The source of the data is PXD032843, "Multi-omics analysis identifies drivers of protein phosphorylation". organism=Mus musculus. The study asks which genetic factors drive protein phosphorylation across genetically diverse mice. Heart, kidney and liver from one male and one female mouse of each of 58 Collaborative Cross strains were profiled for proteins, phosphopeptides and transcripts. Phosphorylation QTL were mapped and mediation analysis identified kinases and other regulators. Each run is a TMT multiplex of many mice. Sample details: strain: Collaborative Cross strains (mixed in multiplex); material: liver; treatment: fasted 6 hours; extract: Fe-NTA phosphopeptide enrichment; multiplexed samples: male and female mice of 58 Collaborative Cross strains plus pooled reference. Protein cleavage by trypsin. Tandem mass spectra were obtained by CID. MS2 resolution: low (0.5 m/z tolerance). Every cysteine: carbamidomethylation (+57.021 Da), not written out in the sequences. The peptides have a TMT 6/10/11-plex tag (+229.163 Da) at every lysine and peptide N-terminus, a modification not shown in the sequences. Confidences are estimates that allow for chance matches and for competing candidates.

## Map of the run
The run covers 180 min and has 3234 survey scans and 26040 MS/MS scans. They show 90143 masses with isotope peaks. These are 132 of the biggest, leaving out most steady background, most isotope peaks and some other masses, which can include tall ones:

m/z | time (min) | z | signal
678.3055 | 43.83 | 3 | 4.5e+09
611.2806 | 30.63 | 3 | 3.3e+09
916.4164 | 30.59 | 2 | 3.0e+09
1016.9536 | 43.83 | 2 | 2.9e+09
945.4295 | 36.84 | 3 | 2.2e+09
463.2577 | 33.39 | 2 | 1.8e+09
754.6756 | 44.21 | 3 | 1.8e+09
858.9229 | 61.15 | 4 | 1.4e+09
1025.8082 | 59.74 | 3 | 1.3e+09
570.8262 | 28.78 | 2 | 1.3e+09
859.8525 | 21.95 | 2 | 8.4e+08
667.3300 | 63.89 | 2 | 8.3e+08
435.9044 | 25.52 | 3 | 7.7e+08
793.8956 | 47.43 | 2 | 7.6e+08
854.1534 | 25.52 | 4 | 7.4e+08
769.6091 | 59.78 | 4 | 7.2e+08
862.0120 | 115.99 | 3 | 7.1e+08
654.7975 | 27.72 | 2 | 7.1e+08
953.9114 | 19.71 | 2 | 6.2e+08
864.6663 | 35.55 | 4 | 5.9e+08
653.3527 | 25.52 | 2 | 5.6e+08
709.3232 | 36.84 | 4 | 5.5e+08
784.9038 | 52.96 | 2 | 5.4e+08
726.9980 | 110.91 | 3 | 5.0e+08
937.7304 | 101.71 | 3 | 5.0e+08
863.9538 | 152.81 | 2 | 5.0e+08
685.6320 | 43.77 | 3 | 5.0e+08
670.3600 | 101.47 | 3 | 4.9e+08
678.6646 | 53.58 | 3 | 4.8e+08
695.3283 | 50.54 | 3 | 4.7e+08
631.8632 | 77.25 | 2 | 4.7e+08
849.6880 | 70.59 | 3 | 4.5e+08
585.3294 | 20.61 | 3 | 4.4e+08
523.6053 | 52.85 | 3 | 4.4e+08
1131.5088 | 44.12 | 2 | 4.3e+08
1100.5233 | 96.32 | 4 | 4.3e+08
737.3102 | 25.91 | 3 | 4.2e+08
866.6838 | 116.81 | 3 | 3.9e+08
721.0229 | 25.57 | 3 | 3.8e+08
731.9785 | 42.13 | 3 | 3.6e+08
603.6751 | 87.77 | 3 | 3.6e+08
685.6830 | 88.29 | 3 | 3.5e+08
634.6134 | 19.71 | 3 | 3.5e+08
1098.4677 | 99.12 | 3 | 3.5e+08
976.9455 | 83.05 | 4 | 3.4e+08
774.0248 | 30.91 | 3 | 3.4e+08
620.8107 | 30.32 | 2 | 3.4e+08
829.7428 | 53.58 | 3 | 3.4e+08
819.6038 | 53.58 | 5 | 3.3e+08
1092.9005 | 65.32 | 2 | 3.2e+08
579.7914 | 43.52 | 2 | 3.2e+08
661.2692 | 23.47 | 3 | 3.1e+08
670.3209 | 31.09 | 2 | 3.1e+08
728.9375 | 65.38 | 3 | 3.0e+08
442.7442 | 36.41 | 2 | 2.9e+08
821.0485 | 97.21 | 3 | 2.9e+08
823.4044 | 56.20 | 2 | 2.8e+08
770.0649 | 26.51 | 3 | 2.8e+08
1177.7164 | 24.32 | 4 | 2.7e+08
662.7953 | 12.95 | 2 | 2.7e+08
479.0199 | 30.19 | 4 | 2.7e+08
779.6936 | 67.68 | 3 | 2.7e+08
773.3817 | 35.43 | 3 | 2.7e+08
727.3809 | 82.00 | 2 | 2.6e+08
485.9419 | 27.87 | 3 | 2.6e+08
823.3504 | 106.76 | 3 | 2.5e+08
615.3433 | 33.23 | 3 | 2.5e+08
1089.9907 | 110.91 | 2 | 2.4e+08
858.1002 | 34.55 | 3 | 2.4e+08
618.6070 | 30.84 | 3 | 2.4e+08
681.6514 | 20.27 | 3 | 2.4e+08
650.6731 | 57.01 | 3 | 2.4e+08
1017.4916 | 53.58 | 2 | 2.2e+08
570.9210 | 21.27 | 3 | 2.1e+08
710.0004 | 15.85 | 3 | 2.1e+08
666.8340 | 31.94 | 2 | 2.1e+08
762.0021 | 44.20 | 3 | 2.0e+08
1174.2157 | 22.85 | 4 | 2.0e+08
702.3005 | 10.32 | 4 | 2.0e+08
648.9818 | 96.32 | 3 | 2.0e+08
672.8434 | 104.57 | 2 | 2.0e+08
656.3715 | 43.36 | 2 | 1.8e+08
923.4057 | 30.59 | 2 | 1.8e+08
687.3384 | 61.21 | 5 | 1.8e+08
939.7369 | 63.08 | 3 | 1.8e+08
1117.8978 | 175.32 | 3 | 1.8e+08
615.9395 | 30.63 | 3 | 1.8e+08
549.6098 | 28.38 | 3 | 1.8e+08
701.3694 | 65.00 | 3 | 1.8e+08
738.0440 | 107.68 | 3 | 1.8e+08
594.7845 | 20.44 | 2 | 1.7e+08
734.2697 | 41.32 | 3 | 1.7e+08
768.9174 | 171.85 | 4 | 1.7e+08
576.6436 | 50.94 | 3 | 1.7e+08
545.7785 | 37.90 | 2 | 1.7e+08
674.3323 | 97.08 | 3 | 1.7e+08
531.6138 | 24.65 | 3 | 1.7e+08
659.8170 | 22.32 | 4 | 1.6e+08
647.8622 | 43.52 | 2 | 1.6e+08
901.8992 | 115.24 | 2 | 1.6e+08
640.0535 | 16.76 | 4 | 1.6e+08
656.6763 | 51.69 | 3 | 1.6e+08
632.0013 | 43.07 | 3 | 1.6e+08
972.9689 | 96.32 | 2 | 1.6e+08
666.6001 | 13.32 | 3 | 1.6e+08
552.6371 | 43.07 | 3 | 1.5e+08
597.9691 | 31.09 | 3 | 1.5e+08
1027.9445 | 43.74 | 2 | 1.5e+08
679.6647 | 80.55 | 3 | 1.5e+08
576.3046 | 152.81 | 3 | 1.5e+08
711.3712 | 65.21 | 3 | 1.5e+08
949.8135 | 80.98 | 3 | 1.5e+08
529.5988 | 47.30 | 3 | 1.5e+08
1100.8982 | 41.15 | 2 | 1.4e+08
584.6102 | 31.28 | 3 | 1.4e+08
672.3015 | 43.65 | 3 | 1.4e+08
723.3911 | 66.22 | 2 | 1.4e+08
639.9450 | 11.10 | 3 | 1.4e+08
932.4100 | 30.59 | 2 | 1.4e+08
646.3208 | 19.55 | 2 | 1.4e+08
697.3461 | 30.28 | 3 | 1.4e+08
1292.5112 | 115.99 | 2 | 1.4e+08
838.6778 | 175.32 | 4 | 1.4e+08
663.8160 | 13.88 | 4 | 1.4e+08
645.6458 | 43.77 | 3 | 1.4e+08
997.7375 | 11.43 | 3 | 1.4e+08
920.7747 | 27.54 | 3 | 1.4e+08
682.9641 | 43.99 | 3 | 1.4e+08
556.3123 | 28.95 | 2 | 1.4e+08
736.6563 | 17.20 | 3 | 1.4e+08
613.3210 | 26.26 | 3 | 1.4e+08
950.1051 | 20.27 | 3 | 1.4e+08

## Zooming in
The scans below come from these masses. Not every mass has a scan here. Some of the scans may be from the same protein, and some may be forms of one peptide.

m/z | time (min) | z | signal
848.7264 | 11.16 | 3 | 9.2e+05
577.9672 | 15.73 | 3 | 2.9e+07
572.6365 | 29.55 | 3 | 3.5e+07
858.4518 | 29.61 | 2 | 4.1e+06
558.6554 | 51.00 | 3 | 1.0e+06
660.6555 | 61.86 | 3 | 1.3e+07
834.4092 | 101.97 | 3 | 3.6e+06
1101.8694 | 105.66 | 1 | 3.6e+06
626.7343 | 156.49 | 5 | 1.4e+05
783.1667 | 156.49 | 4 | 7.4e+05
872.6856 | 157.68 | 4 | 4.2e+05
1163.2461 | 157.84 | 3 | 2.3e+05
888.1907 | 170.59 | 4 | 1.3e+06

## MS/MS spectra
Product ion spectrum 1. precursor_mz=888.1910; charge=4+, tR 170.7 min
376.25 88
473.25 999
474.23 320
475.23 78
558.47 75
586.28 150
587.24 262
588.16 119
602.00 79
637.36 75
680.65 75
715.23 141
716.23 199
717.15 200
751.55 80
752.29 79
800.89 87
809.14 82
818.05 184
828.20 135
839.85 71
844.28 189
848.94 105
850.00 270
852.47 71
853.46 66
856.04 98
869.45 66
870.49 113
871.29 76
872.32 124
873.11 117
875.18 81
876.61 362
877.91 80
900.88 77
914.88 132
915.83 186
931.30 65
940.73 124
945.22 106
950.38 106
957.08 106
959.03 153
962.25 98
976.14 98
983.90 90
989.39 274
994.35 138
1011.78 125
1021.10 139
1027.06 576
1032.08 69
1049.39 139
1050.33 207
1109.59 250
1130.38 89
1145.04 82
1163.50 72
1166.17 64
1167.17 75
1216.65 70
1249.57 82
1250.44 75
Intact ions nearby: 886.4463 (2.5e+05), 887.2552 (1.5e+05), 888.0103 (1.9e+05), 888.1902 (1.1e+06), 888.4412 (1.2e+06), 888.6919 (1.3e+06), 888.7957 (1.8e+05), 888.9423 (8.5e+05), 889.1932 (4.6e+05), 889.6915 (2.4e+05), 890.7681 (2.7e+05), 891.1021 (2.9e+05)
Ion assignments: 376.25: y1 | 473.25: y2 | 586.28: y3 | 715.23: y4 | 818.05: y12^2 | 587.24: b3 | 844.28: b5 | 931.30: b6 | 914.88: b15^2 | 1049.39: b18-18^2 | 1167.17: b21-98^2 | 474.23: y2+i | 588.16: b3+i
Match: EVEPCST[Phospho]TSASAADLSSLTDVYQLELPK
Probability correct: 0.25
Alternatives: EVEPCSTTS[Phospho]ASAADLSSLTDVYQLELPK, probability 0.25; EVEPCSTT[Phospho]SASAADLSSLTDVYQLELPK, probability 0.20; EVEPCS[Phospho]TTSASAADLSSLTDVYQLELPK, probability 0.15
Protein: Multiple PDZ domain protein (Mpdz, Q8VBX6)

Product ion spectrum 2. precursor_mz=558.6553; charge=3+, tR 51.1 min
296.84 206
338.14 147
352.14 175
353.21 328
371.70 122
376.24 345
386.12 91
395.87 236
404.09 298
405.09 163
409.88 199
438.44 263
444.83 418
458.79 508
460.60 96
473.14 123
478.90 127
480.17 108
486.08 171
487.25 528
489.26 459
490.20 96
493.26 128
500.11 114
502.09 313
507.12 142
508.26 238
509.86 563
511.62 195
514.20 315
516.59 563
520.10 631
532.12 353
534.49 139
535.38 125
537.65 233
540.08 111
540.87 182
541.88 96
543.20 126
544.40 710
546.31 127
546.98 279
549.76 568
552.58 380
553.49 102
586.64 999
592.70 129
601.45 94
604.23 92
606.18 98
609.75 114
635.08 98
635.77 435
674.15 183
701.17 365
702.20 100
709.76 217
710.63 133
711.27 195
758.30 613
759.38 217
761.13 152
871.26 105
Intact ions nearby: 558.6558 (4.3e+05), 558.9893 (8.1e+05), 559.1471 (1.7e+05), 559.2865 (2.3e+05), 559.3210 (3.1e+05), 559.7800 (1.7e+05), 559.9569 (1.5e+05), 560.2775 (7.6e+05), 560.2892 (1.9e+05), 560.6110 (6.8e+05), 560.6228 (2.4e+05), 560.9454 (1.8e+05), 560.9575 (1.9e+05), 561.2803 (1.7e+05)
Ion assignments: 376.24: y1 | 489.26: y2 | 604.23: y3 | 701.17: y4 | 758.30: y5 | 386.12: b1 | 458.79: b5^2 | 487.25: b6^2 | 296.84: b3-98^2 | 353.21: b4-98^2 | 409.88: b5-98^2 | 438.44: b6-98^2 | 544.40: b8-98^2 | 552.58: precursor-18^3 | 490.20: y2+i | 702.20: y4+i | 759.38: y5+i
Match: RHS[Phospho]LIGPDIK
Probability correct: 0.95
Protein: Multiple PDZ domain protein (Mpdz, Q8VBX6)

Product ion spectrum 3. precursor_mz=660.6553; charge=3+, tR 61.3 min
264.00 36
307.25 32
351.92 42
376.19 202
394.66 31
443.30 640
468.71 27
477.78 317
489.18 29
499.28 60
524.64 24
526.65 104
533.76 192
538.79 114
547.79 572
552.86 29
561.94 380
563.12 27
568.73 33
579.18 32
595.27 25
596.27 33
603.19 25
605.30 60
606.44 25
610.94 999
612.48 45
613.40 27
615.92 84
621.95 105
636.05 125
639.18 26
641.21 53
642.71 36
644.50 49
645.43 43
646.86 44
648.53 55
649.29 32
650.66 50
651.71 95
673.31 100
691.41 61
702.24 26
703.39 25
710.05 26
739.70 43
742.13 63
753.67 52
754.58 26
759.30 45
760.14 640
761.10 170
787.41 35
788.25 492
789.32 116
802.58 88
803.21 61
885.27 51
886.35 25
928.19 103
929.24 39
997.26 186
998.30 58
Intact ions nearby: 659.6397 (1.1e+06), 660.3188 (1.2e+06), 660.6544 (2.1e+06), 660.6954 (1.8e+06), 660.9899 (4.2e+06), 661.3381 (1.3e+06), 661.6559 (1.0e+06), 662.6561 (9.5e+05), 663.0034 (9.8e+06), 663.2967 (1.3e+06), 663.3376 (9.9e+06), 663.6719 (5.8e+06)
Ion assignments: 376.19: y1 | 788.25: y4 | 885.27: y5 | 443.30: y5^2 | 526.65: y6^2 | 610.94: y8^2 | 760.14: b5 | 928.19: b7 | 477.78: y6-98^2 | 605.30: y9-98^2 | 997.26: b8-98 | 636.05: b10-18^2 | 753.67: b12-98^2 | 547.79: b9-98^2 or b8^2 | 673.31: b4 or y3-18 | 802.58: b12^2 or y12-18^2 | 761.10: b5+i | 789.32: y4+i | 886.35: y5+i | 929.24: b7+i | 998.30: b8-98+i
Match: EGQESPAS[Phospho]PPEWK
Probability correct: 0.99
Protein: Dimethylglycine dehydrogenase, mitochondrial (Dmgdh, Q9DBT9)

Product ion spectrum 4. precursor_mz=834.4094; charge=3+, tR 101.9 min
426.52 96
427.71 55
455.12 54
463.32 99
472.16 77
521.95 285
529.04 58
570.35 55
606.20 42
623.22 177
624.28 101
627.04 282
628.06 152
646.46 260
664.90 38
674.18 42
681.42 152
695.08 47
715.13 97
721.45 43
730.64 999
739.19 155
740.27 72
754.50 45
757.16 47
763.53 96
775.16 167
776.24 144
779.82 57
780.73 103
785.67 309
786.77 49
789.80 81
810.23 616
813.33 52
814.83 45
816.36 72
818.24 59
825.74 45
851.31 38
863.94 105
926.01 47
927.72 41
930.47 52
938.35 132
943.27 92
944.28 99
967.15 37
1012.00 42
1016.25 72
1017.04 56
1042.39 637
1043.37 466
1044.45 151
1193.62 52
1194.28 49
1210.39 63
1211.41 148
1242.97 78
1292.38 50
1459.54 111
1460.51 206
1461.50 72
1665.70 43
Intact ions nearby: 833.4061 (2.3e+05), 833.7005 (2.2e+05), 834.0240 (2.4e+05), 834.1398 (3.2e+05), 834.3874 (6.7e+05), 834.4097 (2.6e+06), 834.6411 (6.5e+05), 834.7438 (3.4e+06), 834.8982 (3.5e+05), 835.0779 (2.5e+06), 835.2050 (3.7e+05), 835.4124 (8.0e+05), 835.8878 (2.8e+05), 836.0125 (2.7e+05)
Ion assignments: 627.04: y5 | 1194.28: y10 | 646.46: y11^2 | 1459.54: y13 | 730.64: y13^2 | 779.82: y14^2 | 863.94: y16^2 | 674.18: b4 | 775.16: b5 | 943.27: b7 | 1042.39: b8 | 521.95: b8^2 | 1210.39: b10 | 938.35: b16^2 | 739.19: y7-98 | 1460.51: y14-98 | 814.83: y16-98^2 | 757.16: b5-18 | 681.42: y13-98^2 or y12^2 | 628.06: y5+i | 1043.37: b8+i | 1461.50: y14-98+i
Match: DNSQTPAVPAPDLEPIPSTS[Phospho]R
Probability correct: 0.40
Alternatives: DNSQTPAVPAPDLEPIPS[Phospho]TSR, probability 0.40; DNSQTPAVPAPDLEPIPST[Phospho]SR, probability 0.15
Protein: Multiple PDZ domain protein (Mpdz, Q8VBX6)

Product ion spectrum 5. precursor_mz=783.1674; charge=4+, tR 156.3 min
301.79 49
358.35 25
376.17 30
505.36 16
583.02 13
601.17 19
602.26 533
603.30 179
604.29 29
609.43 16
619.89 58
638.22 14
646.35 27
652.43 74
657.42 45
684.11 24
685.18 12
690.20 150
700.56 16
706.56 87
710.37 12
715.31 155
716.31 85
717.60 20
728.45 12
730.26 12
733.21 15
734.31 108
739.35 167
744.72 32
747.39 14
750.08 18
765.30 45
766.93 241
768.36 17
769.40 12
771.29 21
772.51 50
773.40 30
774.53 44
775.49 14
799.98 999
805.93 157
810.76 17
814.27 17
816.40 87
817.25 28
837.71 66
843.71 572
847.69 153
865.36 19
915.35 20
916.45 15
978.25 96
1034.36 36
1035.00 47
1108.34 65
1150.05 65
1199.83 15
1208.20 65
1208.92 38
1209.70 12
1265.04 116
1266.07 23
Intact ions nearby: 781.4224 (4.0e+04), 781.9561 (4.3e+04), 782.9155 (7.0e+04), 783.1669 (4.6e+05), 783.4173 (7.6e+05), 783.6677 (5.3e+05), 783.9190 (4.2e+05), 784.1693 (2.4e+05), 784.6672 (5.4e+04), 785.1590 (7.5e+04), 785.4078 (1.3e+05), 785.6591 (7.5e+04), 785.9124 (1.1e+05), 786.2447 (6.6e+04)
Ion assignments: 376.17: y1 | 602.26: y3 | 301.79: y3^2 | 715.31: y4 | 652.43: y9^2 | 978.25: b13^2 | 1108.34: b15^2 | 1208.20: b17^2 | 1265.04: b18^2 | 816.40: b11-98^2 | 603.30: y3+i | 716.31: y4+i
Match: KIEEAMDGSET[Phospho]PQLFTVLPEK
Probability correct: 0.98
Protein: Splicing factor 3B subunit 2 (Sf3b2, Q3UJB0)

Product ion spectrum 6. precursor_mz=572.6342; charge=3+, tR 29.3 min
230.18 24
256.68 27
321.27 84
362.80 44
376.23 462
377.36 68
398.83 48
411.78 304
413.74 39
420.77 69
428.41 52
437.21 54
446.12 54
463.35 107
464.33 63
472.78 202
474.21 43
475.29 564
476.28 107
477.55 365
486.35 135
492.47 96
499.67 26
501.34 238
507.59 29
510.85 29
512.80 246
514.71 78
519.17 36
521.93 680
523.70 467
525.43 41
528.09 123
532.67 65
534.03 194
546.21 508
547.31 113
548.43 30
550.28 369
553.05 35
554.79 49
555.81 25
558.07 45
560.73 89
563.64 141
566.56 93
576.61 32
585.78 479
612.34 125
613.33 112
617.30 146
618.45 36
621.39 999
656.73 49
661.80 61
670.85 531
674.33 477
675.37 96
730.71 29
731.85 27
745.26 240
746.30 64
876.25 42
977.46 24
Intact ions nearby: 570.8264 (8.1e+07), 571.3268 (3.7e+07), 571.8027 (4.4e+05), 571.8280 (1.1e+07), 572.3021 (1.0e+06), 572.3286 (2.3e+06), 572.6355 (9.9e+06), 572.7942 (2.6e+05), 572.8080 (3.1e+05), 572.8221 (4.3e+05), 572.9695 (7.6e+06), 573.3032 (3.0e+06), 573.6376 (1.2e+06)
Ion assignments: 376.23: y1 | 475.29: y2 | 546.21: y3 | 617.30: y4 | 674.33: y5 | 745.26: y6 | 977.46: y8 | 486.35: b6^2 | 521.93: b7^2 | 550.28: b8^2 | 585.78: b9^2 | 621.39: b10^2 | 670.85: b11^2 | 256.68: b3-98^2 | 321.27: b4-98^2 | 437.21: b6-98^2 | 472.78: b7-98^2 | 512.80: b7-18^2 | 501.34: b8-98^2 | 612.34: b10-18^2 | 566.56: precursor-18^3 | 377.36: y1+i | 476.28: y2+i | 547.31: y3+i | 618.45: y4+i | 675.37: y5+i | 746.30: y6+i
Match: RGS[Phospho]ETMAGAAVK
Probability correct: 0.98
Protein: NAD(P)H-hydrate epimerase (Naxe, Q8K4Z3)

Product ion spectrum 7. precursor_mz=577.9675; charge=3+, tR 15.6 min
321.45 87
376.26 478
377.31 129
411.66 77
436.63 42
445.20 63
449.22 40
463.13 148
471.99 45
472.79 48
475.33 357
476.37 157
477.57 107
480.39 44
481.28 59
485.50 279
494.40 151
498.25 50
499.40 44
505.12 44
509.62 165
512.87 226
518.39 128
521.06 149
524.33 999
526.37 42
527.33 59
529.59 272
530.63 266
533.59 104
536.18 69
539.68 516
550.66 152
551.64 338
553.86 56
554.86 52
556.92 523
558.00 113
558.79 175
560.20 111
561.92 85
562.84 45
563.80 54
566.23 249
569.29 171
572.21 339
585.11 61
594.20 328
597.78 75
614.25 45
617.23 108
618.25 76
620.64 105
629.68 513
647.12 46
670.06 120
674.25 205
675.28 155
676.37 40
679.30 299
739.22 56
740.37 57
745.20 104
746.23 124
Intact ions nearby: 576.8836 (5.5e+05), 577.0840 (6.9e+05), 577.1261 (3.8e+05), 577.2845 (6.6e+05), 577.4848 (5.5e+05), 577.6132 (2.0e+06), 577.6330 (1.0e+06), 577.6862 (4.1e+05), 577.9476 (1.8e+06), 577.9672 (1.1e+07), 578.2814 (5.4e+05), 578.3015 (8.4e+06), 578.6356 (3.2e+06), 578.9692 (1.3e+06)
Against scan 6, this peptide measures about 16.00 Da heavier. Shared peaks include that scan's y1, y2 and y4. Shifted by that mass, divided by the ion's charge: that scan's b6^2 to 494.40, b9^2 to 594.20.
Ion assignments: 376.26: y1 | 475.33: y2 | 617.23: y4 | 561.92: y9^2 | 739.22: b4 | 494.40: b6^2 | 594.20: b9^2 | 321.45: b4-98^2 | 445.20: b6-98^2 | 629.68: b10^2 or b11-98^2 | 674.25: y5 or y11^2 | 572.21: precursor-18^3 | 377.31: y1+i | 476.37: y2+i
Match: RGS[Phospho]ETM[Oxidation]AGAAVK
Probability correct: 0.70
Alternatives: RGSET[Phospho]M[Oxidation]AGAAVK, probability 0.25
Protein: NAD(P)H-hydrate epimerase (Naxe, Q8K4Z3)

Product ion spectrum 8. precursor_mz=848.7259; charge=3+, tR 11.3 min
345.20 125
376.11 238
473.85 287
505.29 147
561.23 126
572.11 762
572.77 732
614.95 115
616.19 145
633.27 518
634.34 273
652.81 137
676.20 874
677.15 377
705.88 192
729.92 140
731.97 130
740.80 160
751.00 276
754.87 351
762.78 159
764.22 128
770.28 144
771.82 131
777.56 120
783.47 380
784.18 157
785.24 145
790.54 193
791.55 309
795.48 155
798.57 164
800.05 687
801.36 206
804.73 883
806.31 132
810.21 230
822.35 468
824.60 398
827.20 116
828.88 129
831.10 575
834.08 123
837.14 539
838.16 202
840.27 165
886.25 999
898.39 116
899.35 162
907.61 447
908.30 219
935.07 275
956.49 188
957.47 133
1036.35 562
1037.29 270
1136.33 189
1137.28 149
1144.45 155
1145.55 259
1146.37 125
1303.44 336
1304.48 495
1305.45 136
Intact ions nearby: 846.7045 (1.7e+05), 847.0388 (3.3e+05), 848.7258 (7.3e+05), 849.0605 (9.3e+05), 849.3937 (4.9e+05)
Ion assignments: 376.11: y1 | 505.29: y2 | 633.27: y3 | 1036.35: y7 | 1303.44: y10 | 800.05: y12^2 | 935.07: y14^2 | 345.20: b1 | 561.23: b3 | 676.20: b4 | 473.85: b6^2 | 754.87: b11^2 | 956.49: b15^2 | 616.19: y3-17 | 751.00: y12-98^2 | 828.88: y13-98^2 | 572.11: b8-98^2 | 762.78: b12-98^2 | 806.31: b13-98^2 | 907.61: b15-98^2 | 634.34: y3+i | 677.15: b4+i | 1037.29: y7+i
Match: DSEDNRQS[Phospho]PAVNSSDQEK
Probability correct: 0.98
Protein: RAB11-binding protein RELCH (Relch, Q148V7)

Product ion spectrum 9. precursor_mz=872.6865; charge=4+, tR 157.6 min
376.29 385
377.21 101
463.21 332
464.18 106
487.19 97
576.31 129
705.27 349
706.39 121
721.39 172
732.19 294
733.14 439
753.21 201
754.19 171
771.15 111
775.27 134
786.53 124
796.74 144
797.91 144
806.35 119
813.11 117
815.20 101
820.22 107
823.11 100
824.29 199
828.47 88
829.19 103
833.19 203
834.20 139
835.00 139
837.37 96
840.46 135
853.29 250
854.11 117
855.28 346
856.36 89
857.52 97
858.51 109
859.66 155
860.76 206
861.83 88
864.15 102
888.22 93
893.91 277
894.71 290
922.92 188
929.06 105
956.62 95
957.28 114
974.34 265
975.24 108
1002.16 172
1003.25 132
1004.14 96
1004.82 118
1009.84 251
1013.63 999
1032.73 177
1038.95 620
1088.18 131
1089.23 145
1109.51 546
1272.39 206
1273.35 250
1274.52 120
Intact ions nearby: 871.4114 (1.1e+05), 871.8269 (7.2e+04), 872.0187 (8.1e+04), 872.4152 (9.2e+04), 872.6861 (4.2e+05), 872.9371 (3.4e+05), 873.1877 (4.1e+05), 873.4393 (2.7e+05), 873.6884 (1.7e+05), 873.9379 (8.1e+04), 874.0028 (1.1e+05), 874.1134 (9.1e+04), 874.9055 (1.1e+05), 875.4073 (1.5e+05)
Ion assignments: 376.29: y1 | 463.21: y2 | 576.31: y3 | 705.27: y4 | 893.91: y14^2 | 753.21: b5 | 1272.39: b10 | 956.62: b16^2 | 487.19: b3-98 | 377.21: y1+i | 464.18: y2+i | 706.39: y4+i
Match: SST[Phospho]PAVFASDPATCPIIPGCETTIEISK
Probability correct: 0.50
Alternatives: SS[Phospho]TPAVFASDPATCPIIPGCETTIEISK, probability 0.25; S[Phospho]STPAVFASDPATCPIIPGCETTIEISK, probability 0.10
Protein: Multiple PDZ domain protein (Mpdz, Q8VBX6)

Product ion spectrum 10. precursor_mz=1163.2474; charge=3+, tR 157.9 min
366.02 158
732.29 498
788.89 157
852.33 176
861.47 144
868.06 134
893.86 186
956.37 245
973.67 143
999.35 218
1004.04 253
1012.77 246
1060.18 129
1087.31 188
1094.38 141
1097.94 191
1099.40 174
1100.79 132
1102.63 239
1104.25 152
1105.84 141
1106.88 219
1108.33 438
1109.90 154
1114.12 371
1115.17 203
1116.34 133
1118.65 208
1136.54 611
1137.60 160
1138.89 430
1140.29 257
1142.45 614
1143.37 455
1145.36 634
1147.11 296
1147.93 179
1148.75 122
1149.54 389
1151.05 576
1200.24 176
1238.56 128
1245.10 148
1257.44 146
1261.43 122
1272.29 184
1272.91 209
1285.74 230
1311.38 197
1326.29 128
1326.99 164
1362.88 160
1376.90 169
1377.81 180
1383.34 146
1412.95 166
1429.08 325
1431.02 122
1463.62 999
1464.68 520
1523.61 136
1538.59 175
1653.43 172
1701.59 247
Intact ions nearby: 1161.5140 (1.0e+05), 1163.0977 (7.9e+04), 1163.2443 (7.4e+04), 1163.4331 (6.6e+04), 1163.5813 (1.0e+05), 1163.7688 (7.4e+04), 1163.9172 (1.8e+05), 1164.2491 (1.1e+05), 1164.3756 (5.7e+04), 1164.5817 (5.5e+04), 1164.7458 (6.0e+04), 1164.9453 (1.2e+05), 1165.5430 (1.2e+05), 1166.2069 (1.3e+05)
Ion assignments: 1149.54: y8 | 1463.62: y11 | 732.29: y11^2 | 788.89: y12^2 | 893.86: y14^2 | 1060.18: y17^2 | 1108.33: y18^2 | 1245.10: y21^2 | 852.33: b6 | 999.35: b7 | 1701.59: b14 | 956.37: b16^2 | 1523.61: b13-18 | 1004.04: b17-18^2 | 1012.77: b17^2 or b18-98^2 | 1464.68: y11+i
Match: SST[Phospho]PAVFASDPATCPIIPGCETTIEISK
Probability correct: 0.55
Alternatives: SS[Phospho]TPAVFASDPATCPIIPGCETTIEISK, probability 0.30
Protein: Multiple PDZ domain protein (Mpdz, Q8VBX6)

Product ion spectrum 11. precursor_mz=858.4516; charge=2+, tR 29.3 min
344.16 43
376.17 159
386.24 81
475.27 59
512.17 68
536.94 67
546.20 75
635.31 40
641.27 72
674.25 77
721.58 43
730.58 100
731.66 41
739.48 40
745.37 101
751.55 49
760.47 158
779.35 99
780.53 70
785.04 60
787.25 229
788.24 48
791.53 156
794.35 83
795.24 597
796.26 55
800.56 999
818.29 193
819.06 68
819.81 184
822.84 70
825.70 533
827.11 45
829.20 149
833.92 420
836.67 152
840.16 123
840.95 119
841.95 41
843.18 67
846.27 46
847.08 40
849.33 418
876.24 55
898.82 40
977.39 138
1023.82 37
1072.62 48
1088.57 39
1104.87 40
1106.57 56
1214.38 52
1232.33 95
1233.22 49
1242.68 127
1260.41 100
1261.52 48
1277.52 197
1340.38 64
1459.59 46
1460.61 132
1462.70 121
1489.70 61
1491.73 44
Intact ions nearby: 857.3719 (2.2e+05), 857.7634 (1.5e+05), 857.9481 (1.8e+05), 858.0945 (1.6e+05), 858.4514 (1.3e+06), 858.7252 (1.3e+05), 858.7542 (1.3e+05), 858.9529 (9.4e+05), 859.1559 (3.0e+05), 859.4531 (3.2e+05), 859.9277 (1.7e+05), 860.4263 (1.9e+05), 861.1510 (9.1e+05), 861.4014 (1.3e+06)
Same neutral mass as scan 6, at another charge and at about the same time. The peaks in common include that scan's y1, y2, y3, y5, y6 and y8.
Ion assignments: 376.17: y1 | 475.27: y2 | 546.20: y3 | 674.25: y5 | 745.37: y6 | 977.39: y8 | 1106.57: y9 | 386.24: b1 | 840.16: b5 | 1340.38: b11 | 1088.57: y9-18 | 1232.33: y11-98 | 512.17: b3-98 | 641.27: b4-98 | 1072.62: b9-98 | 1242.68: b11-98 | 849.33: precursor-18^2 | 1233.22: y11-98+i
Match: RGS[Phospho]ETMAGAAVK
Probability correct: 0.99
Protein: NAD(P)H-hydrate epimerase (Naxe, Q8K4Z3)

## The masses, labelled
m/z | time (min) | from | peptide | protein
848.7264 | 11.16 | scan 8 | DSEDNRQS[Phospho]PAVNSSDQEK | Relch
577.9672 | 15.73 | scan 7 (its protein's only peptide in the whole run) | RGS[Phospho]ETM[Oxidation]AGAAVK (site uncertain) | Naxe (rests on one peptide)
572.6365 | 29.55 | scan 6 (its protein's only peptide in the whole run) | RGS[Phospho]ETMAGAAVK | Naxe (rests on one peptide)
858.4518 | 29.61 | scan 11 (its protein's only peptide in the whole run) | RGS[Phospho]ETMAGAAVK | Naxe (rests on one peptide)
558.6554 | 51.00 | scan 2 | RHS[Phospho]LIGPDIK | Mpdz
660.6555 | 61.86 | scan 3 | EGQESPAS[Phospho]PPEWK | Dmgdh
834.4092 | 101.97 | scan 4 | DNSQTPAVPAPDLEPIPSTS[Phospho]R (site uncertain) | Mpdz
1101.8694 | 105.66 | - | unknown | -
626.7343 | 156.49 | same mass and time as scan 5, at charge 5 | KIEEAMDGSET[Phospho]PQLFTVLPEK | Sf3b2
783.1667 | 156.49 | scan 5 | KIEEAMDGSET[Phospho]PQLFTVLPEK | Sf3b2
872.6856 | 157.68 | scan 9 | SST[Phospho]PAVFASDPATCPIIPGCETTIEISK (site uncertain) | Mpdz
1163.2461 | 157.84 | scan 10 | SST[Phospho]PAVFASDPATCPIIPGCETTIEISK (site uncertain) | Mpdz
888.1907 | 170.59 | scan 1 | EVEPCST[Phospho]TSASAADLSSLTDVYQLELPK (site uncertain) | Mpdz

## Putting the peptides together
- Scans 1, 2, 4, 9 and 10: 4 peptides of Multiple PDZ domain protein (Mpdz, Q8VBX6). These scans cover residues 1064-1073, 1449-1476 and 1571-1619 of its 2055 residues.